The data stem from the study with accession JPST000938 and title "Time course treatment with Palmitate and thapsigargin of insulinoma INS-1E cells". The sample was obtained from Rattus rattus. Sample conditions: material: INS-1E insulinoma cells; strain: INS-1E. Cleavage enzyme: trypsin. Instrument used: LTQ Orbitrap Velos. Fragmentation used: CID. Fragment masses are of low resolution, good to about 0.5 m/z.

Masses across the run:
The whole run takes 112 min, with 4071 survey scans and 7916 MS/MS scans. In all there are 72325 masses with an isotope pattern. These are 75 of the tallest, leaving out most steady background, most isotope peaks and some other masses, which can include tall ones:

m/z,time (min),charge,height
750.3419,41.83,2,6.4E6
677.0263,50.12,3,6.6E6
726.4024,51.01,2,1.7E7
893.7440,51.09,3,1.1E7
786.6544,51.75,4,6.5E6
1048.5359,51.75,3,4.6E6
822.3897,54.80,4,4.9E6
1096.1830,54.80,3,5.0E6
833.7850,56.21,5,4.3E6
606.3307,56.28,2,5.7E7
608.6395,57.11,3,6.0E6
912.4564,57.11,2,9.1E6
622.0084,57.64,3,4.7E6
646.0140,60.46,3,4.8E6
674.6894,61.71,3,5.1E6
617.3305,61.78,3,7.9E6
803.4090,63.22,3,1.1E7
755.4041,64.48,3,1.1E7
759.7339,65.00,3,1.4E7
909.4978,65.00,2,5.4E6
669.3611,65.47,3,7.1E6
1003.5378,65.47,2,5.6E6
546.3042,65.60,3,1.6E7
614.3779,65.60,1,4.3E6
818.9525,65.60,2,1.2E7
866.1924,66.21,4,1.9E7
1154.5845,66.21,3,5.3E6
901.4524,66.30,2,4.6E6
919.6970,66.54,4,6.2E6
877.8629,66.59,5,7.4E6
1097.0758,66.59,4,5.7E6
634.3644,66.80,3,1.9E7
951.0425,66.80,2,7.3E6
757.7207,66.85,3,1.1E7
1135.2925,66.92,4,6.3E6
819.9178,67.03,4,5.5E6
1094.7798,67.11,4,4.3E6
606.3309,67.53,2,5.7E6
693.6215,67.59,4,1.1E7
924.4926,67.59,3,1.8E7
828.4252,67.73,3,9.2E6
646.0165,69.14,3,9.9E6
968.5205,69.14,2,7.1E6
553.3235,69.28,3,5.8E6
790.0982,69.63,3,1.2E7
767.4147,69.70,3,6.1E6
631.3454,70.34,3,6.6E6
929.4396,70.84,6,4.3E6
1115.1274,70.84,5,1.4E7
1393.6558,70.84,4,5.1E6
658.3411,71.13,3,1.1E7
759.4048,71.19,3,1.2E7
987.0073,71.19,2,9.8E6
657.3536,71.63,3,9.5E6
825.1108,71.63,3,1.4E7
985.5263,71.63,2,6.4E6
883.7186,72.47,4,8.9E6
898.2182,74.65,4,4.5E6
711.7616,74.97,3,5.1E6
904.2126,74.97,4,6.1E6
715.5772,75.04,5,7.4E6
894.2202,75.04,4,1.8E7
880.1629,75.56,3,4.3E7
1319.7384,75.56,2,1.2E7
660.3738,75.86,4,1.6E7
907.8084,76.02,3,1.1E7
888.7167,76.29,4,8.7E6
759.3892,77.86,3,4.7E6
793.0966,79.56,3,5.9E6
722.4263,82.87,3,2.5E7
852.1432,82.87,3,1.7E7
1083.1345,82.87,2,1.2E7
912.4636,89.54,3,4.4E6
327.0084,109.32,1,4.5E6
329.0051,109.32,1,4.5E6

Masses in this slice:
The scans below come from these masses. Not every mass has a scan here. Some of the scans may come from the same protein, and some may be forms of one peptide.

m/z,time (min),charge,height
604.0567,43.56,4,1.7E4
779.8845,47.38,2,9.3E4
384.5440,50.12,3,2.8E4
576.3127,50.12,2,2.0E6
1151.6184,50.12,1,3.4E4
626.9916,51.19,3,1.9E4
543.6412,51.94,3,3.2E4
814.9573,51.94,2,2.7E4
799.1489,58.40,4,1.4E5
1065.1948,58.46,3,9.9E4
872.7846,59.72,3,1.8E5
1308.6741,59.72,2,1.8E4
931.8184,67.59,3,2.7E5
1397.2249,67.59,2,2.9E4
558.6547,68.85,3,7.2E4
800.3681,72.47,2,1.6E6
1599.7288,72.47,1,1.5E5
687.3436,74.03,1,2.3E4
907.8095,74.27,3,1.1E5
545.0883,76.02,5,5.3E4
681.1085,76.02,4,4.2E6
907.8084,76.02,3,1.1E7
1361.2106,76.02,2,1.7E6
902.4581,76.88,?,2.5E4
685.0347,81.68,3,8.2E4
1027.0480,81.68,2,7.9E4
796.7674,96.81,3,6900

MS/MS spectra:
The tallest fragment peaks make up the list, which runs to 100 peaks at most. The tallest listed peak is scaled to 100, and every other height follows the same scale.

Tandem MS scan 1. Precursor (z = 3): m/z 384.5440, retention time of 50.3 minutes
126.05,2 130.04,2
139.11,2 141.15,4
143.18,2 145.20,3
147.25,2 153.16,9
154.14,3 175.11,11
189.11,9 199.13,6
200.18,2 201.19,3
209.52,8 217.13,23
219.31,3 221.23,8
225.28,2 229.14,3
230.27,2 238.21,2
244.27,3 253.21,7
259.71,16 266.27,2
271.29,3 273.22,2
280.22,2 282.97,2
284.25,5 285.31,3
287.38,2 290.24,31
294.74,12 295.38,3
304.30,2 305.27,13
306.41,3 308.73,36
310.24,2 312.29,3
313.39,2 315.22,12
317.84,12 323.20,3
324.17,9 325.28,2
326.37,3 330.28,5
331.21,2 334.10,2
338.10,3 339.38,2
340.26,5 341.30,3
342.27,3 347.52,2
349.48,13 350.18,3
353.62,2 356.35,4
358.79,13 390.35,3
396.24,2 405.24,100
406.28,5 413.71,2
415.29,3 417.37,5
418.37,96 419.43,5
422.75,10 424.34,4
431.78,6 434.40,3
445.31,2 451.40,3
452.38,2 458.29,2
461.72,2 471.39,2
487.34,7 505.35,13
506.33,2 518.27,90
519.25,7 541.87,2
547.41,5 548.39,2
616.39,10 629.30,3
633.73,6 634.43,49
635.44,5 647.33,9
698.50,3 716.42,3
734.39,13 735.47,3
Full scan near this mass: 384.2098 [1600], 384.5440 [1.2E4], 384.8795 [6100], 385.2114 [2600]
Annotation: 175.11: y1 +R | 290.24: y2 +D | 405.24: y3 +D | 518.27: y4 +L | 259.71: y4++ | 647.33: y5 +E | 324.17: y5++ | 734.39: y6 +S | 418.37: b1 +[+304.2054]-L | 505.35: b2 +S | 634.43: b3 +E | 317.84: b3++ | 315.22: y5-H2O++ | 358.79: y6-H2O++ | 487.34: b2-H2O | 616.39: b3-H2O | 422.75: b5-H2O++ | 390.35: a1 | 406.28: y3 isotope | 419.43: b1 isotope | 506.33: b2 isotope | 519.25: y4 isotope | 635.44: b3 isotope | 735.47: y6 isotope
Peptide call: [+304.2054]-LSELDDR (99%)

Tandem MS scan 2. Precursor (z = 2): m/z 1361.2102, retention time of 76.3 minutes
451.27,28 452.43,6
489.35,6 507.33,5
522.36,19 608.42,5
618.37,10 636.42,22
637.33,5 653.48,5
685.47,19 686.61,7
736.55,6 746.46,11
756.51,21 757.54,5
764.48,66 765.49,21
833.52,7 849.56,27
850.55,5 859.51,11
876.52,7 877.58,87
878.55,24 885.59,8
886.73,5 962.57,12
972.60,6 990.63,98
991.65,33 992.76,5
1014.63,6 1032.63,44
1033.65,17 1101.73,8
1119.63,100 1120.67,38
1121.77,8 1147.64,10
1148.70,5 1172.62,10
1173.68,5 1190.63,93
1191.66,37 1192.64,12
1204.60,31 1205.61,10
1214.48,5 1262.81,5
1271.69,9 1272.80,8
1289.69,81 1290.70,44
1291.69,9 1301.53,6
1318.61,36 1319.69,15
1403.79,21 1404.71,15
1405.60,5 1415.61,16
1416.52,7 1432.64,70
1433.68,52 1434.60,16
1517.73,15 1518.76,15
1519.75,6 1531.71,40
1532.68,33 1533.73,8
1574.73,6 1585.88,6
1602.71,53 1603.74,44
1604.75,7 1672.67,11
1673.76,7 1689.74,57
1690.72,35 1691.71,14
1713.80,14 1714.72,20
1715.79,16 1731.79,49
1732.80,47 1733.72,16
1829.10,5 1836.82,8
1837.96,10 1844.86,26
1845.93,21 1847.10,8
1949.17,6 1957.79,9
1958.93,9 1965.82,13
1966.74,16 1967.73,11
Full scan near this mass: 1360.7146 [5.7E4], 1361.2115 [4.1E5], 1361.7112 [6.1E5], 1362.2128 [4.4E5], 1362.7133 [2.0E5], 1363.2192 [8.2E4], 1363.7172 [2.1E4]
Annotation: 451.27: y1 +K[+304.2054] | 522.36: y2 +A | 685.47: y3 +Y | 756.51: y4 +A | 885.59: y5 +E | 1032.63: y6 +F | 1147.64: y7 +D | 1204.60: y8 +G | 1318.61: y9 +N | 1432.64: y10 +N | 1531.71: y11 +V | 1602.71: y12 +A | 1731.79: y13 +E | 1844.86: y14 +I | 507.33: b2 +[+304.2054]-TT | 636.42: b3 +E | 764.48: b4 +Q | 877.58: b5 +L | 990.63: b6 +I | 1119.63: b7 +E | 1190.63: b8 +A | 1289.69: b9 +V | 1403.79: b10 +N | 1517.73: b11 +N | 1574.73: b12 +G | 1689.74: b13 +D | 1836.82: b14 +F | 1965.82: b15 +E | 1014.63: y6-H2O | 1301.53: y9-NH3 | 1415.61: y10-NH3 | 1585.88: y12-NH3 | 1713.80: y13-H2O | 1714.72: y13-NH3 | 489.35: b2-H2O | 618.37: b3-H2O | 746.46: b4-H2O | 859.51: b5-H2O | 972.60: b6-H2O | 1172.62: b8-H2O | 1271.69: b9-H2O | 608.42: a3 | 849.56: a5 | 962.57: a6 | 452.43: y1 isotope | 637.33: b3 isotope | 686.61: y3 isotope | 757.54: y4 isotope | 765.49: b4 isotope | 878.55: b5 isotope | 886.73: y5 isotope | 991.65: b6 isotope | 1033.65: y6 isotope | 1120.67: b7 isotope | 1148.70: y7 isotope | 1191.66: b8 isotope | 1205.61: y8 isotope | 1272.80: b9-H2O isotope | 1290.70: b9 isotope | 1319.69: y9 isotope | 1404.71: b10 isotope | 1416.52: y10-NH3 isotope | 1433.68: y10 isotope | 1518.76: b11 isotope | 1532.68: y11 isotope | 1603.74: y12 isotope | 1690.72: b13 isotope | 1715.79: y13-NH3 isotope | 1732.80: y13 isotope | 1837.96: b14 isotope | 1845.93: y14 isotope | 1966.74: b15 isotope
Peptide call: [+304.2054]-TTEQLIEAVNNGDFEAYAK[+304.2054] (99%)

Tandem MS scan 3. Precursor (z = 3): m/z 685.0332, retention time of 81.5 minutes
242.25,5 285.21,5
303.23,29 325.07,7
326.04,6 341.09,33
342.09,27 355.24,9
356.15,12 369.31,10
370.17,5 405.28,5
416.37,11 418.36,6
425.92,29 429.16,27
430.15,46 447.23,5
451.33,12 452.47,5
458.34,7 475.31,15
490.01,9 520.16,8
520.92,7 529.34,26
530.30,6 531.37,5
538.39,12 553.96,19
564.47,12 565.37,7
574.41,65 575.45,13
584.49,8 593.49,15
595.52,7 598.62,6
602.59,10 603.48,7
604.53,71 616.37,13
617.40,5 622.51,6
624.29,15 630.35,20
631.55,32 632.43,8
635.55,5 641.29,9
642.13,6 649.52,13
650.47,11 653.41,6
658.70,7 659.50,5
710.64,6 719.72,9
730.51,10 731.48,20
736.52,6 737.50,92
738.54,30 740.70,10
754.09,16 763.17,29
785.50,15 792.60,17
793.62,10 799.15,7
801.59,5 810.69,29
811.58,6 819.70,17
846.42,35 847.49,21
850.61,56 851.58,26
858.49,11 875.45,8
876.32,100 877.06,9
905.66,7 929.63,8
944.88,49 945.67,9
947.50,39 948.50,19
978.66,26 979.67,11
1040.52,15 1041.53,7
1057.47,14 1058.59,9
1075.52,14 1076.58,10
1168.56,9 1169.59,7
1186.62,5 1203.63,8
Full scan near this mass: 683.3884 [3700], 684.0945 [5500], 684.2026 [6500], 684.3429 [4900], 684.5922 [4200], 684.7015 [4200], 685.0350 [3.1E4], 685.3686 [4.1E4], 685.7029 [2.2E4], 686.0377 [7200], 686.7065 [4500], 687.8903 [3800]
Annotation: 303.23: y2 +HF | 416.37: y3 +I | 529.34: y4 +L | 616.37: y5 +S | 731.48: y6 +D | 846.42: y7 +D | 947.50: y8 +T | 1075.52: y9 +Q | 538.39: y9++ | 1203.63: y10 +Q | 602.59: y10++ | 740.70: y12++ +YI | 475.31: b2 +[+304.2054]-GL | 574.41: b3 +V | 737.50: b4 +Y | 850.61: b5 +I | 978.66: b6 +Q | 553.96: b7++ +Q | 604.53: b8++ +T | 719.72: b10++ +DD | 763.17: b11++ +S | 819.70: b12++ +L | 876.32: b13++ +I | 944.88: b14++ +H | 285.21: y2-H2O | 1186.62: y10-NH3 | 595.52: b8-H2O++ | 754.09: b11-H2O++ | 810.69: b12-H2O++ | 530.30: y4 isotope | 575.45: b3 isotope | 617.40: y5 isotope | 738.54: b4 isotope | 847.49: y7 isotope | 851.58: b5 isotope | 948.50: y8 isotope | 979.67: b6 isotope | 1076.58: y9 isotope
Peptide call: [+304.2054]-GLVYIQQTDDSLIHF (99%)

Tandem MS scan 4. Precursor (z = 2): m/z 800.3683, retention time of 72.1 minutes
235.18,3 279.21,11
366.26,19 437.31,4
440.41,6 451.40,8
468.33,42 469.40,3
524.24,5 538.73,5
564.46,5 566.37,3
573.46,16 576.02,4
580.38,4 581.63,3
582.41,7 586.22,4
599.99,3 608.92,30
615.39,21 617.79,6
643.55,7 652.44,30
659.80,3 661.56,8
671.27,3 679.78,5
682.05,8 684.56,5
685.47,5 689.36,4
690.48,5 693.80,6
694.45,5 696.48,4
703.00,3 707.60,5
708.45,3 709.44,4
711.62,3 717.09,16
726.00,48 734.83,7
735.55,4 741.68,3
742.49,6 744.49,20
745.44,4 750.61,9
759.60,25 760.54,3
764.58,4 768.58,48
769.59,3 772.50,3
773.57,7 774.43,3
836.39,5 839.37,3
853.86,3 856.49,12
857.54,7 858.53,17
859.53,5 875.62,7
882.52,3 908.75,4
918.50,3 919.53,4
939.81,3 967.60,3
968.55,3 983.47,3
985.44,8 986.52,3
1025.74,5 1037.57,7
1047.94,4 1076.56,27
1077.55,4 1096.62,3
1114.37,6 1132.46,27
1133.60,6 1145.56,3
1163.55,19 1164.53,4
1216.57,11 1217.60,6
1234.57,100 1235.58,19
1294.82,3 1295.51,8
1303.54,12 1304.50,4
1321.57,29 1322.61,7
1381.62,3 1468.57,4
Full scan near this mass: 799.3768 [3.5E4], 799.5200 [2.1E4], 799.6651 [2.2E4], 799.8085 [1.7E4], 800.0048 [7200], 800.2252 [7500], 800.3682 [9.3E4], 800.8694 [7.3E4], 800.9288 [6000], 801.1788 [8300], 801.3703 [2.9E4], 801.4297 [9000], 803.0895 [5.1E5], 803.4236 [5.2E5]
Annotation: 279.21: y2 +M[+15.9949]I | 366.26: y3 +S | 437.31: y4 +A | 524.24: y5 +S | 856.49: y7 +NW[+31.9898] | 985.44: y8 +E | 1132.46: y9 +F | 468.33: b1 +[+304.2054]-Y | 615.39: b2 +F | 744.49: b3 +E | 858.53: b4 +N | 1076.56: b5 +W[+31.9898] | 1163.55: b6 +S | 1234.57: b7 +A | 1321.57: b8 +S | 839.37: y7-NH3 | 1145.56: b6-H2O | 1216.57: b7-H2O | 1303.54: b8-H2O | 440.41: a1 | 469.40: b1 isotope | 745.44: b3 isotope | 857.54: y7 isotope | 859.53: b4 isotope | 986.52: y8 isotope | 1077.55: b5 isotope | 1133.60: y9 isotope | 1164.53: b6 isotope | 1235.58: b7 isotope | 1304.50: b8-H2O isotope | 1322.61: b8 isotope
Peptide call: [+304.2054]-YFENW[+31.9898]SASM[+15.9949]I (90%)

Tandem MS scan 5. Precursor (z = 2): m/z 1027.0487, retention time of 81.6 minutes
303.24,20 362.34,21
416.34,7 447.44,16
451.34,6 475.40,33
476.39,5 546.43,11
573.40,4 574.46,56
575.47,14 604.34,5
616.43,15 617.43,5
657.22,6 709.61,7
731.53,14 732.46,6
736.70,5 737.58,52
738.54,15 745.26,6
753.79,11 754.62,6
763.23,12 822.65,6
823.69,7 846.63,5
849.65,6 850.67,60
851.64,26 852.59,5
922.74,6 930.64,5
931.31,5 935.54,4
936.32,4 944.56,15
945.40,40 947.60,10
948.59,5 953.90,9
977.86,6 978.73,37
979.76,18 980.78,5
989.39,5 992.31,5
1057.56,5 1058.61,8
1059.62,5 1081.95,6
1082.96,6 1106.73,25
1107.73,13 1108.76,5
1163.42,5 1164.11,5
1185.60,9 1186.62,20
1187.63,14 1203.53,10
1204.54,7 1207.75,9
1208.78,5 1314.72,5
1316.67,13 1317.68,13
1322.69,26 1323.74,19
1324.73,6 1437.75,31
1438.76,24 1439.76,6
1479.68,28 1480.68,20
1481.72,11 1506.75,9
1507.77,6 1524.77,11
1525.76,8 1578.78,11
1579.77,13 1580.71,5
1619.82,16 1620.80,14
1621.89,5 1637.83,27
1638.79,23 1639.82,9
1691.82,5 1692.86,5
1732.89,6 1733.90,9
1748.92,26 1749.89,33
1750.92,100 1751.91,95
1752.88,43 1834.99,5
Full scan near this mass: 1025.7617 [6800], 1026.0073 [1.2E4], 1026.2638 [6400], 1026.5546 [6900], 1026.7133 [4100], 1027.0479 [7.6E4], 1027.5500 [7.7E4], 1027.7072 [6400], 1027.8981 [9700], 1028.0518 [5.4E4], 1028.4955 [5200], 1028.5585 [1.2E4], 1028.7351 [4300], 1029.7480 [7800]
Same neutral mass as scan 3, at another charge and at about the same time. Shared peaks include scan 3's b6, b14++, y2, y3, y5, y6, y8 and y10.
Annotation: 303.24: y2 +HF | 416.34: y3 +I | 616.43: y5 +SL | 731.53: y6 +D | 947.60: y8 +TD | 1203.53: y10 +QQ | 1316.67: y11 +I | 1479.68: y12 +Y | 1578.78: y13 +V | 1691.82: y14 +L | 362.34: b1 +[+304.2054]-G | 475.40: b2 +L | 574.46: b3 +V | 737.58: b4 +Y | 850.67: b5 +I | 978.73: b6 +Q | 1106.73: b7 +Q | 1207.75: b8 +T | 1322.69: b9 +D | 1437.75: b10 +D | 1524.77: b11 +S | 1637.83: b12 +L | 1750.92: b13 +I | 944.56: b14++ +H | 1057.56: y9-H2O | 1058.61: y9-NH3 | 1185.60: y10-H2O | 1186.62: y10-NH3 | 1506.75: b11-H2O | 1619.82: b12-H2O | 1732.89: b13-H2O | 1733.90: b13-NH3 | 447.44: a2 | 546.43: a3 | 709.61: a4 | 822.65: a5 | 476.39: b2 isotope | 575.47: b3 isotope | 617.43: y5 isotope | 732.46: y6 isotope | 738.54: b4 isotope | 851.64: b5 isotope | 948.59: y8 isotope | 979.76: b6 isotope | 1059.62: y9-NH3 isotope | 1107.73: b7 isotope | 1187.63: y10-NH3 isotope | 1204.54: y10 isotope | 1208.78: b8 isotope | 1323.74: b9 isotope | 1438.76: b10 isotope | 1480.68: y12 isotope | 1525.76: b11 isotope | 1579.77: y13 isotope | 1620.80: b12-H2O isotope | 1638.79: b12 isotope | 1692.86: y14 isotope | 1751.91: b13 isotope
Peptide call: [+304.2054]-GLVYIQQTDDSLIHF (99%)

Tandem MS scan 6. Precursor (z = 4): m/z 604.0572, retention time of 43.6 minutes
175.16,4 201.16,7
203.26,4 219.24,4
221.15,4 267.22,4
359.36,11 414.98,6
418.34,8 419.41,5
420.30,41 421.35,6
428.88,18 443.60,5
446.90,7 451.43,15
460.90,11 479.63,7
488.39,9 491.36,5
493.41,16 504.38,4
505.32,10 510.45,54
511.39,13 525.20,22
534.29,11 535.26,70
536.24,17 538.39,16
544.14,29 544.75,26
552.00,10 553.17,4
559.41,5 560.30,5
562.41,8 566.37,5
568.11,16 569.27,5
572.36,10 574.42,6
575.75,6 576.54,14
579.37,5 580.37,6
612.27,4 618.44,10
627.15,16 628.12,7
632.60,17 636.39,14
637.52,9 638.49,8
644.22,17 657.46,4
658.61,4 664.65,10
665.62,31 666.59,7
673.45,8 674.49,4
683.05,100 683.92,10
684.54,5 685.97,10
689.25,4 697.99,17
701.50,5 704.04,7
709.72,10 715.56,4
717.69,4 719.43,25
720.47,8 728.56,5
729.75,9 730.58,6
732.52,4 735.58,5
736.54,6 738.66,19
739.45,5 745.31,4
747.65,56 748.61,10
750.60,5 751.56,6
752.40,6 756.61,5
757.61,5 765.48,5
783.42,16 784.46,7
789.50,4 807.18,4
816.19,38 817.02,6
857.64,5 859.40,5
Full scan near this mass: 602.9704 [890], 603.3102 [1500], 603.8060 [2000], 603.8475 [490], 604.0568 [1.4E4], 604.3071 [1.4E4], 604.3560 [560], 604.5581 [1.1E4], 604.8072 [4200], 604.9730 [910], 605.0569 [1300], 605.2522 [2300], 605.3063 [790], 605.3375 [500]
Annotation: 175.16: y1 +R | 359.36: y3 +AI | 488.39: y4 +E | 510.45: y6++ +VK[+304.2054] | 568.11: y7++ +D | 632.60: y8++ +E | 683.05: y9++ +T | 816.19: y11++ +HE | 627.15: y13+++ +TM[+15.9949] | 665.62: y14+++ +D | 420.30: b1 +[+304.2054]-D | 535.26: b2 +D | 636.39: b3 +T | 783.42: b4 +M[+15.9949] | 525.20: b6++ +HE | 697.99: b9++ +TED | 685.97: b12+++ +VK[+304.2054]E | 709.72: b13+++ +A | 618.44: b3-H2O | 460.90: b5++ or y5++ | 738.66: b10-H2O++ or y10-H2O++ | 747.65: y10++ or b10++ | 421.35: b1 isotope | 536.24: b2 isotope | 784.46: b4 isotope
Peptide call: [+304.2054]-DDTM[+15.9949]HETEDVK[+304.2054]EAIR (99%)

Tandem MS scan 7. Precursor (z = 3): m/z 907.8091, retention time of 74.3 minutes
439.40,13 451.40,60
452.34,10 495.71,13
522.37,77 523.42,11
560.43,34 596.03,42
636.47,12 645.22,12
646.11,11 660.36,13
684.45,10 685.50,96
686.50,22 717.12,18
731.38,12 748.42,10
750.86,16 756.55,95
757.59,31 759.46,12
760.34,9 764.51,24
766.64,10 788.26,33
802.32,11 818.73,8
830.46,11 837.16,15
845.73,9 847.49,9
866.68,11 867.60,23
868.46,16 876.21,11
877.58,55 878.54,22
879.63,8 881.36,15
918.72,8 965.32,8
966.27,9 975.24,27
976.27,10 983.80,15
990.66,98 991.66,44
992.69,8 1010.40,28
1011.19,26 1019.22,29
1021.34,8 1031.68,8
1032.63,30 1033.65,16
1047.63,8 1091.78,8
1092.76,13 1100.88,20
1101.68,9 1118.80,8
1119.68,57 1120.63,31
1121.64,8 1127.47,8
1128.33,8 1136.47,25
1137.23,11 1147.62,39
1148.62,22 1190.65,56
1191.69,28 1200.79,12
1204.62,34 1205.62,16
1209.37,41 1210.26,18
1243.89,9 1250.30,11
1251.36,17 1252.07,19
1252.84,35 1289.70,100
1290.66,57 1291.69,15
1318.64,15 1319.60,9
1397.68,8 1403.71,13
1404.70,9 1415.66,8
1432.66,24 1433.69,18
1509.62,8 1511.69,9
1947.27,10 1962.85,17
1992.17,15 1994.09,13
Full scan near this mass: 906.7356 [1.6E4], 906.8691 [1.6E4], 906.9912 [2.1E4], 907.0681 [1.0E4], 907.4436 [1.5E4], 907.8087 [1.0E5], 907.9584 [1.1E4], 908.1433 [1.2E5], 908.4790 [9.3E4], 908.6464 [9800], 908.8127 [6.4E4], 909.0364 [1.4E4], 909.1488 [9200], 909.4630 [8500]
Same neutral mass as scan 2, in a different charge state, but 2 min earlier. Recurring here: that scan's y2, y3, y4, y6, y7, y8, y9 and y10.
Annotation: 451.40: y1 +K[+304.2054] | 522.37: y2 +A | 685.50: y3 +Y | 756.55: y4 +A | 1032.63: y6 +FE | 1147.62: y7 +D | 1204.62: y8 +G | 1318.64: y9 +N | 1432.66: y10 +N | 717.12: y10++ | 766.64: y11++ +V | 866.68: y13++ +EA | 764.51: b4 | 877.58: b5 +L | 990.66: b6 +I | 1119.68: b7 +E | 560.43: b7++ | 1190.65: b8 +A | 596.03: b8++ | 1289.70: b9 +V | 1403.71: b10 +N | 759.46: b11++ +N | 788.26: b12++ +G | 845.73: b13++ +D | 983.80: b15++ +FE | 1019.22: b16++ +A | 1100.88: b17++ +Y | 1415.66: y10-NH3 | 636.47: b3 or b9-H2O++ | 452.34: y1 isotope | 523.42: y2 isotope | 686.50: y3 isotope | 757.59: y4 isotope | 878.54: b5 isotope | 991.66: b6 isotope | 1033.65: y6 isotope | 1120.63: b7 isotope | 1148.62: y7 isotope | 1191.69: b8 isotope | 1205.62: y8 isotope | 1290.66: b9 isotope | 1319.60: y9 isotope | 1404.70: b10 isotope | 1433.69: y10 isotope
Peptide call: [+304.2054]-TTEQLIEAVNNGDFEAYAK[+304.2054] (99%)

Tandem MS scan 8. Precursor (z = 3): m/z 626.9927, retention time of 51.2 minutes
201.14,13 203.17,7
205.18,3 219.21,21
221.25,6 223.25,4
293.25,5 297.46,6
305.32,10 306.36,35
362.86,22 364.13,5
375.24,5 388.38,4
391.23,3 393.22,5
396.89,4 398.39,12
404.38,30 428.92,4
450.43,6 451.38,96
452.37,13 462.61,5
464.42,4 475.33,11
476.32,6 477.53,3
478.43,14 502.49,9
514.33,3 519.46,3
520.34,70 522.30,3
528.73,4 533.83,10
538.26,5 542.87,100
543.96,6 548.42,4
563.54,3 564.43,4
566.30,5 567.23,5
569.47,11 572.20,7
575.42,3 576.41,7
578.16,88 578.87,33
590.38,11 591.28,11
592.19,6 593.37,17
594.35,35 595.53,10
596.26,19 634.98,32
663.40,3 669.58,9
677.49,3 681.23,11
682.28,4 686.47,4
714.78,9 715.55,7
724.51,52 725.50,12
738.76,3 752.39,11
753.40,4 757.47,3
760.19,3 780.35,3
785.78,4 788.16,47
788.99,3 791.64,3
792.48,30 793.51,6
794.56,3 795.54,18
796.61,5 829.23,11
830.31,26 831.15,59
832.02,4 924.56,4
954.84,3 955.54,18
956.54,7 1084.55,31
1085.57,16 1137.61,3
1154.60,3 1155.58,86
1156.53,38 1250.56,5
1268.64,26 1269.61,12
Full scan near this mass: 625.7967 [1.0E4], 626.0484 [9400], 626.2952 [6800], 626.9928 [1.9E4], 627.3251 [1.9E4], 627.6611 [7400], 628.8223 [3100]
Annotation: 451.38: y1 +K[+304.2054] | 306.36: y2++ +C[+57.0215] | 724.51: y3 +I | 362.86: y3++ | 795.54: y4 +A | 398.39: y4++ | 924.56: y5 +E | 404.38: b1 +[+304.2054]-V | 475.33: b2 +A | 590.38: b3 +D | 677.49: b4 +S | 792.48: b5 +D | 396.89: b5++ | 955.54: b6 +Y | 478.43: b6++ | 1084.55: b7 +E | 542.87: b7++ | 1155.58: b8 +A | 578.16: b8++ | 1268.64: b9 +I | 634.98: b9++ | 714.78: b10++ +C[+57.0215] | 594.35: y2-NH3 | 533.83: b7-H2O++ | 1137.61: b8-H2O | 569.47: b8-H2O++ | 452.37: y1 isotope | 595.53: y2-NH3 isotope | 725.50: y3 isotope | 793.51: b5 isotope | 796.61: y4 isotope | 956.54: b6 isotope | 1085.57: b7 isotope | 1156.53: b8 isotope | 1269.61: b9 isotope
Peptide call: [+304.2054]-VADSDYEAIC[+57.0215]K[+304.2054] (99%)

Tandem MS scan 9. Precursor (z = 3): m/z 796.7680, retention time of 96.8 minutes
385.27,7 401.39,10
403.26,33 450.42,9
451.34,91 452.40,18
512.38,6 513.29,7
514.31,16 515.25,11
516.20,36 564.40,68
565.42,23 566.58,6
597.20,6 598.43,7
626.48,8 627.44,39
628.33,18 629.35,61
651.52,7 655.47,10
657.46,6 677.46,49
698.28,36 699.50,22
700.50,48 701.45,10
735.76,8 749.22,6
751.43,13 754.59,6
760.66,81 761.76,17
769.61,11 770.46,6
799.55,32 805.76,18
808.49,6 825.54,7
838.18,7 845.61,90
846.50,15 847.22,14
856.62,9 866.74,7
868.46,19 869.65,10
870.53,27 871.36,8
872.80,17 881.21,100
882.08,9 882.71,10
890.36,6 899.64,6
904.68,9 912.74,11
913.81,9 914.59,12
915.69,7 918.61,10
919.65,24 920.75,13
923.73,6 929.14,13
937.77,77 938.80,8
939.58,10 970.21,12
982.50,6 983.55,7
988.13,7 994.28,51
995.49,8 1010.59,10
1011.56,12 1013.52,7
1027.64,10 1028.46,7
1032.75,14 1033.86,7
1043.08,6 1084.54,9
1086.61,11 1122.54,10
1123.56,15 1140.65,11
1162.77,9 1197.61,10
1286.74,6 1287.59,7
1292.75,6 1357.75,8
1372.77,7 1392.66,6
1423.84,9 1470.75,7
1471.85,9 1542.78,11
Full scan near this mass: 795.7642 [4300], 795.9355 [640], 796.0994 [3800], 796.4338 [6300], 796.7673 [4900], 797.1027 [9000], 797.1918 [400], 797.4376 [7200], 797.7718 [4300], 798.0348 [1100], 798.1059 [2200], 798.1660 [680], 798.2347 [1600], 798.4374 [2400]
Annotation: none
Peptide call: no reliable match

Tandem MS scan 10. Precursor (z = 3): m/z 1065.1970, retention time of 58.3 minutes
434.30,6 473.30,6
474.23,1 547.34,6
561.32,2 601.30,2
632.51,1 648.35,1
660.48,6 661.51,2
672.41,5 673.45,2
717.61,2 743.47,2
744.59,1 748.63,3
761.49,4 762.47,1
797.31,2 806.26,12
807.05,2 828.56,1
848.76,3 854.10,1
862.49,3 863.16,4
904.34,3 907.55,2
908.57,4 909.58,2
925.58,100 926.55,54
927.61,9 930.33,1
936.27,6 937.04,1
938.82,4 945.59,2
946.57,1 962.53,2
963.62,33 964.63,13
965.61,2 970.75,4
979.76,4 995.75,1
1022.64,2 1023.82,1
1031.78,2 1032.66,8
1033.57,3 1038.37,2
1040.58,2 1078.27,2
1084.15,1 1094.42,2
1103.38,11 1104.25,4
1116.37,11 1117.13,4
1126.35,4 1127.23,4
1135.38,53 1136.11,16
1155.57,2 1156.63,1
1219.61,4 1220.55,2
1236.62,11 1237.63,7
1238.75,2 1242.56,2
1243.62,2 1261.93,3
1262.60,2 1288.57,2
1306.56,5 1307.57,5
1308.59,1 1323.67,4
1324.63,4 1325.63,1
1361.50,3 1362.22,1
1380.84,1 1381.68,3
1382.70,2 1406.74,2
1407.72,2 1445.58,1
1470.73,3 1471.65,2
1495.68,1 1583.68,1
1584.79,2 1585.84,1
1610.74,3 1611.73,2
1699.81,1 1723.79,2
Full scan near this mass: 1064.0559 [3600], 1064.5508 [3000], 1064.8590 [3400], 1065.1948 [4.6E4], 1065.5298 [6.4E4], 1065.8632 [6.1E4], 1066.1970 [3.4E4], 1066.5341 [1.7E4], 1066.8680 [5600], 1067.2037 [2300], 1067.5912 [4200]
Annotation: 473.30: y4 | 601.30: y5 +Q | 672.41: y6 +A | 925.58: y9 +PGV | 1236.62: y12 +PVD | 1323.67: y13 +S | 1470.73: y14 +M[+15.9949] | 1116.37: y21++ | 434.30: b1 +[+304.2054]-E | 547.34: b2 +L | 660.48: b3 +L | 761.49: b4 +T | 963.62: b6 +SD | 1381.68: b10 | 748.63: b11++ +N | 1610.74: b12 +D | 1723.79: b13 +I | 862.49: b13++ | 979.76: b15++ +M[+15.9949]S | 1135.38: b18++ +PVD | 908.57: y9-NH3 | 1219.61: y12-NH3 | 743.47: b4-H2O | 945.59: b6-H2O | 1032.66: b7-H2O | 806.26: b12++ or y23-NH3+++ | 474.23: y4 isotope | 661.51: b3 isotope | 673.45: y6 isotope | 744.59: b4-H2O isotope | 762.47: b4 isotope | 909.58: y9-NH3 isotope | 926.55: y9 isotope | 946.57: b6-H2O isotope | 964.63: b6 isotope | 1033.57: b7-H2O isotope | 1220.55: y12-NH3 isotope | 1237.63: y12 isotope | 1382.70: b10 isotope | 1471.65: y14 isotope | 1611.73: b12 isotope
Peptide call: [+304.2054]-ELLTSDSPPHNDIM[+15.9949]SPVDPGVAQPNSR (99%)

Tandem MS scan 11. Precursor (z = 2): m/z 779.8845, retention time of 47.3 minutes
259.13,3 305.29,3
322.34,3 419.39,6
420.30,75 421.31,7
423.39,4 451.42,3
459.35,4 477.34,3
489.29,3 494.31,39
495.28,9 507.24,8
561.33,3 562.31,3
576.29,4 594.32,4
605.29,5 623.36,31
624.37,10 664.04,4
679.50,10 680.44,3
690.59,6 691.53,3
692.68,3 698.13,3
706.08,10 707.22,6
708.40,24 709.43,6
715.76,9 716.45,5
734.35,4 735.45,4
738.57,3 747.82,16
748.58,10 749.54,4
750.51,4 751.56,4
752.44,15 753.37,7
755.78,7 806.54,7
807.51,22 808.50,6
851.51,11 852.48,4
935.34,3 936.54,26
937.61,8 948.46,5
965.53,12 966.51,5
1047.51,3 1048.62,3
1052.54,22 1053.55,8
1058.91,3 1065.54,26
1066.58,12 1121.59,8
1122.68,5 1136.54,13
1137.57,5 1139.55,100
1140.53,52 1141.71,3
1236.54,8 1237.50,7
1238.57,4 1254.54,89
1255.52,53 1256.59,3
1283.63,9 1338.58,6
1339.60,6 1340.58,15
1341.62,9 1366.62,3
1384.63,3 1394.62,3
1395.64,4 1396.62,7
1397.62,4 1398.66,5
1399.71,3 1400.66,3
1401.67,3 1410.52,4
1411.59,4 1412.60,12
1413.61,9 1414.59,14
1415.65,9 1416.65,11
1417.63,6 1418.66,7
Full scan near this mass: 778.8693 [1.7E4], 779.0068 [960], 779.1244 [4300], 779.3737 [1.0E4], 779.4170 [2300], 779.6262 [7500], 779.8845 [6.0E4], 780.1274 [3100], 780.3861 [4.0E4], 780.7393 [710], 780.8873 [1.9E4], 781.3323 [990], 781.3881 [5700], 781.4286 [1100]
Annotation: 423.39: y3 +FTR | 494.31: y4 +A | 623.36: y5 +E | 752.44: y6 +E | 851.51: y7 +V | 965.53: y8 +N | 1052.54: y9 +S | 1139.55: y10 +S | 420.30: b1 +[+304.2054]-D | 507.24: b2 +S | 594.32: b3 +S | 708.40: b4 +N | 807.51: b5 +V | 936.54: b6 +E | 1065.54: b7 +E | 1136.54: b8 +A | 1283.63: b9 +F | 1384.63: b10 +T | 477.34: y4-NH3 | 605.29: y5-H2O | 734.35: y6-H2O | 948.46: y8-NH3 | 1121.59: y10-H2O | 489.29: b2-H2O | 576.29: b3-H2O | 1047.51: b7-H2O | 1048.62: b7-NH3 | 1366.62: b10-H2O | 421.31: b1 isotope | 495.28: y4 isotope | 624.37: y5 isotope | 709.43: b4 isotope | 753.37: y6 isotope | 808.50: b5 isotope | 852.48: y7 isotope | 937.61: b6 isotope | 966.51: y8 isotope | 1053.55: y9 isotope | 1066.58: b7 isotope | 1122.68: y10-H2O isotope | 1137.57: b8 isotope | 1140.53: y10 isotope
Peptide call: [+304.2054]-DSSNVEEAFTR (99%)

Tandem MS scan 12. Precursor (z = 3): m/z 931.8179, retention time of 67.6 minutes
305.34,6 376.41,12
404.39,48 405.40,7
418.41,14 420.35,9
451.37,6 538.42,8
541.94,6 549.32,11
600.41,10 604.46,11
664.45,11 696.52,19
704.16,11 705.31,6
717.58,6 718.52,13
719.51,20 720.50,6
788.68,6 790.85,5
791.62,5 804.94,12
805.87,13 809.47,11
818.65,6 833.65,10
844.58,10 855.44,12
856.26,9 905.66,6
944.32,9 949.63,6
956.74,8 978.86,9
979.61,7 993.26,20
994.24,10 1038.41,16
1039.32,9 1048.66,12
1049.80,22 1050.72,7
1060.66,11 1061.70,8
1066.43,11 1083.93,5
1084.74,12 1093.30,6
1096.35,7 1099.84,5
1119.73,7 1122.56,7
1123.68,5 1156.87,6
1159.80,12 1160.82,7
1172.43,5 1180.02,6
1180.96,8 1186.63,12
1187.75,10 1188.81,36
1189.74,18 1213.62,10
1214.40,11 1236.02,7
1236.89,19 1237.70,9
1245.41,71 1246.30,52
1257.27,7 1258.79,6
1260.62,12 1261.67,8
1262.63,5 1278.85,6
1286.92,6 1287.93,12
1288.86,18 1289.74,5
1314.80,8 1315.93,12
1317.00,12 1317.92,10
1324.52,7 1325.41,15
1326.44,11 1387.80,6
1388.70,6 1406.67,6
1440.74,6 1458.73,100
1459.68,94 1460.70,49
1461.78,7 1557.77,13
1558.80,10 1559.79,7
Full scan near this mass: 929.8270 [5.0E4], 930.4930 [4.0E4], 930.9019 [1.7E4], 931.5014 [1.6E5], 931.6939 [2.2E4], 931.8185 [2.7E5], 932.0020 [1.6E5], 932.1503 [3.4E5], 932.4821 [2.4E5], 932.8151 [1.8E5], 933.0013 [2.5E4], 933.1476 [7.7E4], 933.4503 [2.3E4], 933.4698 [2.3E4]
Annotation: 451.37: y1 +K[+304.2054] | 538.42: y2 +S | 305.34: y3++ +A | 696.52: y4 +S | 809.47: y5 +I | 956.74: y6 +F | 1084.74: y7 +Q | 1406.67: y10 +GNE[+21.9819] | 704.16: y10++ | 1038.41: y16++ | 1188.81: y19++ +GED | 418.41: b1 +[+304.2054]-L | 604.46: b3 +GE | 719.51: b4 +D | 833.65: b5 +N | 1060.66: b7 +IN | 1159.80: b8 +V | 1258.79: b9 +V | 1387.80: b10 +E | 855.44: b13++ +GNE[+21.9819] | 993.26: b15++ +QF | 1049.80: b16++ +I | 1093.30: b17++ +S | 1172.43: b19++ +AS | 791.62: y5-H2O | 1119.73: b18-H2O++ | 720.50: b4 isotope | 1061.70: b7 isotope | 1160.82: b8 isotope | 1388.70: b10 isotope
Peptide call: [+304.2054]-LGEDNINVVEGNEQFISASK[+304.2054] + a sodium ion in place of a proton (+21.982 Da) (site open) (90%)

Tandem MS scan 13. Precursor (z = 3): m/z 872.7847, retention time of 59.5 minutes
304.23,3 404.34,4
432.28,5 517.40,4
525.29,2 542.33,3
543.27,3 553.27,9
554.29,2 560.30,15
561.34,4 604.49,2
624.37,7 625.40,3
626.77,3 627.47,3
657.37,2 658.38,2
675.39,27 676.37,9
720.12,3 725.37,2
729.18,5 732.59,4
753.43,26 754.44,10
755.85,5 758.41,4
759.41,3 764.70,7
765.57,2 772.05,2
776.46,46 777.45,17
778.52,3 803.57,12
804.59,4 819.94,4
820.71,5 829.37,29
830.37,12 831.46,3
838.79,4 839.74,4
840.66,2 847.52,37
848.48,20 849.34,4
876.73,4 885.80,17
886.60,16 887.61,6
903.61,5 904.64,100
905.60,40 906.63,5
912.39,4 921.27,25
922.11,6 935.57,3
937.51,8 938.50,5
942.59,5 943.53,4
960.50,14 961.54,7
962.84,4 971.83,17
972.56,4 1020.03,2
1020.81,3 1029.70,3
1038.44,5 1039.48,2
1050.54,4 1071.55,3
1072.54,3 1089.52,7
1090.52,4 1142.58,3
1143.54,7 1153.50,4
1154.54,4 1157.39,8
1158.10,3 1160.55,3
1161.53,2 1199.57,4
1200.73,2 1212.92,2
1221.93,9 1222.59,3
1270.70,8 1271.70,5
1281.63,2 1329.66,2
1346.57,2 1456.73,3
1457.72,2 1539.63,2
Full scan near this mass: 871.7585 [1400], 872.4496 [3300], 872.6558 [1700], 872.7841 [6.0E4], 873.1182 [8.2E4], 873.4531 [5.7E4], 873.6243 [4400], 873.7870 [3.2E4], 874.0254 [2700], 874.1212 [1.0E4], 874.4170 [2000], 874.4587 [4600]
Annotation: 304.23: y2 +ER | 432.28: y3 +Q | 560.30: y4 +Q | 675.39: y5 +D | 776.46: y6 +T | 847.52: y7 +A | 960.50: y8 +L | 1089.52: y9 +E | 1160.55: y10 +A | 1050.54: y20++ | 404.34: b1 +[+304.2054]-V | 517.40: b2 +L | 604.49: b3 +S | 732.59: b4 +Q | 803.57: b5 +A | 904.64: b6 +T | 885.80: b15++ | 921.27: b16++ +A | 971.83: b17++ +T | 1157.39: b20++ +DQQ | 1221.93: b21++ +E | 542.33: y4-H2O | 657.37: y5-H2O | 658.38: y5-NH3 | 758.41: y6-H2O | 942.59: y8-H2O | 1071.55: y9-H2O | 1072.54: y9-NH3 | 1142.58: y10-H2O | 829.37: y7-H2O or b14++ | 561.34: y4 isotope | 676.37: y5 isotope | 777.45: y6 isotope | 804.59: b5 isotope | 848.48: y7 isotope | 905.60: b6 isotope | 961.54: y8 isotope | 1090.52: y9 isotope | 1161.53: y10 isotope
Peptide call: [+304.2054]-VLSQATPPTAGEAELATDQQER (99%)

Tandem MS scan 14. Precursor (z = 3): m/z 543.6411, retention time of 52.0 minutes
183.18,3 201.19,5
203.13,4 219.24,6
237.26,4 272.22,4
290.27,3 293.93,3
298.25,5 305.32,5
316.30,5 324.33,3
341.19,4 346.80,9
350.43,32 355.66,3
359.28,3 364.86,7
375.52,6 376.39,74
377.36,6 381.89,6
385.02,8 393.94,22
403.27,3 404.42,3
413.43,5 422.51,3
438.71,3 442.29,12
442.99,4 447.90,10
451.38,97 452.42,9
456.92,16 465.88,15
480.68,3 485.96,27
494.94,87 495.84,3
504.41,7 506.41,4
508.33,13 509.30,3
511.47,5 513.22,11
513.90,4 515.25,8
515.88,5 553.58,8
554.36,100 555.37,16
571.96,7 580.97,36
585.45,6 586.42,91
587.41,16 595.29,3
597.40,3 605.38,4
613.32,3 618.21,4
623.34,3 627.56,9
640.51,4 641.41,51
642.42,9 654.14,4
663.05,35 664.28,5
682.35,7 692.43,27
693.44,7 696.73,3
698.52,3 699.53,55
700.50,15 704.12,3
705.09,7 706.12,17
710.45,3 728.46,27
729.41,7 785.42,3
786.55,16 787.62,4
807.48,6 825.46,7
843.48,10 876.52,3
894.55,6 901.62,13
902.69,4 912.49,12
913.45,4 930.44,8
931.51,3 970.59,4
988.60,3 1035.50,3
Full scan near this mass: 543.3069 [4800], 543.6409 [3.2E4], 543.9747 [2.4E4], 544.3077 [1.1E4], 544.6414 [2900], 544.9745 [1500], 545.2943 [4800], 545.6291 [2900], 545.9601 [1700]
Annotation: 451.38: y1 +K[+304.2054] | 554.36: y2 +C | 641.41: y3 +S | 728.46: y4 +S | 843.48: y5 +D | 930.44: y6 +S | 465.88: y6++ | 627.56: y9++ +PIL | 376.39: b1 +[+304.2054]-A | 586.42: b3 +PI | 699.53: b4 +L | 350.43: b4++ | 786.55: b5 +S | 393.94: b5++ | 901.62: b6 +D | 988.60: b7 +S | 494.94: b7++ | 710.45: y4-H2O | 912.49: y6-H2O | 456.92: y6-H2O++ | 385.02: b5-H2O++ | 442.29: b6-H2O++ | 485.96: b7-H2O++ | 580.97: b9-H2O++ | 377.36: b1 isotope | 452.42: y1 isotope | 555.37: y2 isotope | 587.41: b3 isotope | 642.42: y3 isotope | 700.50: b4 isotope | 729.41: y4 isotope | 787.62: b5 isotope | 902.69: b6 isotope | 931.51: y6 isotope
Peptide call: [+304.2054]-APILSDSSCK[+304.2054] (99%)

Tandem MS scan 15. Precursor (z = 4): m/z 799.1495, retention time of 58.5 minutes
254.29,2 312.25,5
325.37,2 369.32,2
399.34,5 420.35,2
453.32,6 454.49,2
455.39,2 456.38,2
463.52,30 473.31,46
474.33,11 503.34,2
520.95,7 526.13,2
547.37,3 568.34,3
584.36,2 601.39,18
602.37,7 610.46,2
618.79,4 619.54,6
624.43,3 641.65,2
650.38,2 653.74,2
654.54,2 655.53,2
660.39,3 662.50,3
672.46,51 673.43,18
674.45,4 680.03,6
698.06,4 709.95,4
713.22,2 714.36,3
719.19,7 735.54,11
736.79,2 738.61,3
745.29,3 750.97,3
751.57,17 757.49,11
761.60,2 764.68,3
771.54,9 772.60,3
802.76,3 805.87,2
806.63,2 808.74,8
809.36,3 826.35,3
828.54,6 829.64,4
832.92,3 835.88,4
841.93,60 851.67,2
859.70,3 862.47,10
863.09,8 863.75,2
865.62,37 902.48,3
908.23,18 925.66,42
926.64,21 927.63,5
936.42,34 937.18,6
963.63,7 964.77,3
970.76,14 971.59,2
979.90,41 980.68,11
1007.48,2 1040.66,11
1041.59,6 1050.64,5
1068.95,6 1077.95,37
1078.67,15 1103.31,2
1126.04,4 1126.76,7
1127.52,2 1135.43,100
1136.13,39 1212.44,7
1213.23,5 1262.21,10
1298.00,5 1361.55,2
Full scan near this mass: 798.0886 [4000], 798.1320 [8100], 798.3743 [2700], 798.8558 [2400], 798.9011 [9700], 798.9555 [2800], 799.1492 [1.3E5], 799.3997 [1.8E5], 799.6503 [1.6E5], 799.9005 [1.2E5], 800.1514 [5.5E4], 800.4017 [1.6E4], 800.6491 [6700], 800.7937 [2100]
The same neutral mass as scan 10, at another charge and at about the same time. The peaks in common include scan 10's b6, b13++, b15++, b18++, y4, y5, y6 and y9.
Annotation: 473.31: y4 | 601.39: y5 +Q | 672.46: y6 +A | 771.54: y7 +V | 828.54: y8 +G | 925.66: y9 +P | 463.52: y9++ | 1040.66: y10 +D | 662.50: y13++ +SPV | 547.37: b2 +[+304.2054]-EL | 761.60: b4 +LT | 963.63: b6 +SD | 1050.64: b7 +S | 862.47: b13++ | 936.42: b14++ +M[+15.9949] | 979.90: b15++ +S | 1077.95: b17++ +PV | 1135.43: b18++ +D | 584.36: y5-NH3 | 970.76: b15-H2O++ | 474.33: y4 isotope | 602.37: y5 isotope | 673.43: y6 isotope | 772.60: y7 isotope | 829.64: y8 isotope | 926.64: y9 isotope | 964.77: b6 isotope | 1041.59: y10 isotope
Peptide call: [+304.2054]-ELLTSDSPPHNDIM[+15.9949]SPVDPGVAQPNSR (99%)

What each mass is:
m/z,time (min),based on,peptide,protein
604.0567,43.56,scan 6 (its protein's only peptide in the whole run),[+304.2054]-DDTM[+15.9949]HETEDVK[+304.2054]EAIR,Uqcrb (rests on one peptide)
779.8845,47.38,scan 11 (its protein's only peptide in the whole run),[+304.2054]-DSSNVEEAFTR,Rab43 (rests on one peptide)
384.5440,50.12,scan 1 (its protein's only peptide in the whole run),[+304.2054]-LSELDDR,Vamp3 (or a close relative) (rests on one peptide)
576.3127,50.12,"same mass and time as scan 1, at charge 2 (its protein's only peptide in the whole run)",[+304.2054]-LSELDDR,Vamp3 (or a close relative) (rests on one peptide)
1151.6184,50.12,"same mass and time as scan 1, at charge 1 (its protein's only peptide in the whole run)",[+304.2054]-LSELDDR,Vamp3 (or a close relative) (rests on one peptide)
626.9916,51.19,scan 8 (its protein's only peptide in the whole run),[+304.2054]-VADSDYEAIC[+57.0215]K[+304.2054],"RCG51764, isoform CRA_e (A6K3C3) (rests on one peptide)"
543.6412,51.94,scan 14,[+304.2054]-APILSDSSCK[+304.2054],"PRSS1 of Bos taurus, a contaminant"
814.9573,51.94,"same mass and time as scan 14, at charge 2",[+304.2054]-APILSDSSCK[+304.2054],"PRSS1 of Bos taurus, a contaminant"
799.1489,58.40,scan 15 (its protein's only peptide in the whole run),[+304.2054]-ELLTSDSPPHNDIM[+15.9949]SPVDPGVAQPNSR,Foxo1 (rests on one peptide)
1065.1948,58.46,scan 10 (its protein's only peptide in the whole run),[+304.2054]-ELLTSDSPPHNDIM[+15.9949]SPVDPGVAQPNSR,Foxo1 (rests on one peptide)
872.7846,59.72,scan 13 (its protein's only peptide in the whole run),[+304.2054]-VLSQATPPTAGEAELATDQQER,Hspbp1 (rests on one peptide)
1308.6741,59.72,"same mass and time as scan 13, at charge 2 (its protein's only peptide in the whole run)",[+304.2054]-VLSQATPPTAGEAELATDQQER,Hspbp1 (rests on one peptide)
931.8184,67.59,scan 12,[+304.2054]-LGEDNINVVEGNEQFISASK[+304.2054] + a sodium ion in place of a proton (+21.982 Da) (site open),"PRSS1 of Bos taurus, a contaminant"
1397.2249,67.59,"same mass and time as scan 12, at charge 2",[+304.2054]-LGEDNINVVEGNEQFISASK[+304.2054] with a sodium ion in place of a proton (+21.982 Da); the site is not settled,"PRSS1 of Bos taurus, a contaminant"
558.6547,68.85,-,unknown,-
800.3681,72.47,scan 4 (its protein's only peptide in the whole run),[+304.2054]-YFENW[+31.9898]SASM[+15.9949]I,Mt-co2 (rests on one peptide)
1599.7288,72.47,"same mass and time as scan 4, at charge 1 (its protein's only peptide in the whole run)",[+304.2054]-YFENW[+31.9898]SASM[+15.9949]I,Mt-co2 (rests on one peptide)
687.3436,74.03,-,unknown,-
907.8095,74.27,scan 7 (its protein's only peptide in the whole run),[+304.2054]-TTEQLIEAVNNGDFEAYAK[+304.2054],Camk2b (rests on one peptide)
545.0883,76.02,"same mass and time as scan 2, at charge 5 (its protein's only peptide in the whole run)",[+304.2054]-TTEQLIEAVNNGDFEAYAK[+304.2054],Camk2b (rests on one peptide)
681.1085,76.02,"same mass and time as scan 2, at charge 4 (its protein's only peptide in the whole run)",[+304.2054]-TTEQLIEAVNNGDFEAYAK[+304.2054],Camk2b (rests on one peptide)
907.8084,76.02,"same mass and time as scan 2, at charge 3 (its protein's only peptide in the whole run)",[+304.2054]-TTEQLIEAVNNGDFEAYAK[+304.2054],Camk2b (rests on one peptide)
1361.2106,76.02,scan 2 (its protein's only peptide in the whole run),[+304.2054]-TTEQLIEAVNNGDFEAYAK[+304.2054],Camk2b (rests on one peptide)
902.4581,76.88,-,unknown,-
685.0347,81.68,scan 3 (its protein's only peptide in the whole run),[+304.2054]-GLVYIQQTDDSLIHF,Adrm1 (rests on one peptide)
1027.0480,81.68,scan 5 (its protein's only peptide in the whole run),[+304.2054]-GLVYIQQTDDSLIHF,Adrm1 (rests on one peptide)
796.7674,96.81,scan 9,unknown,-

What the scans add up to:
- Scans 12 and 14: 2 peptides of Serine protease 1 (PRSS1, P00760, Bos taurus), a common contaminant. These scans cover residues 73-92 and 163-172 of its 246 residues.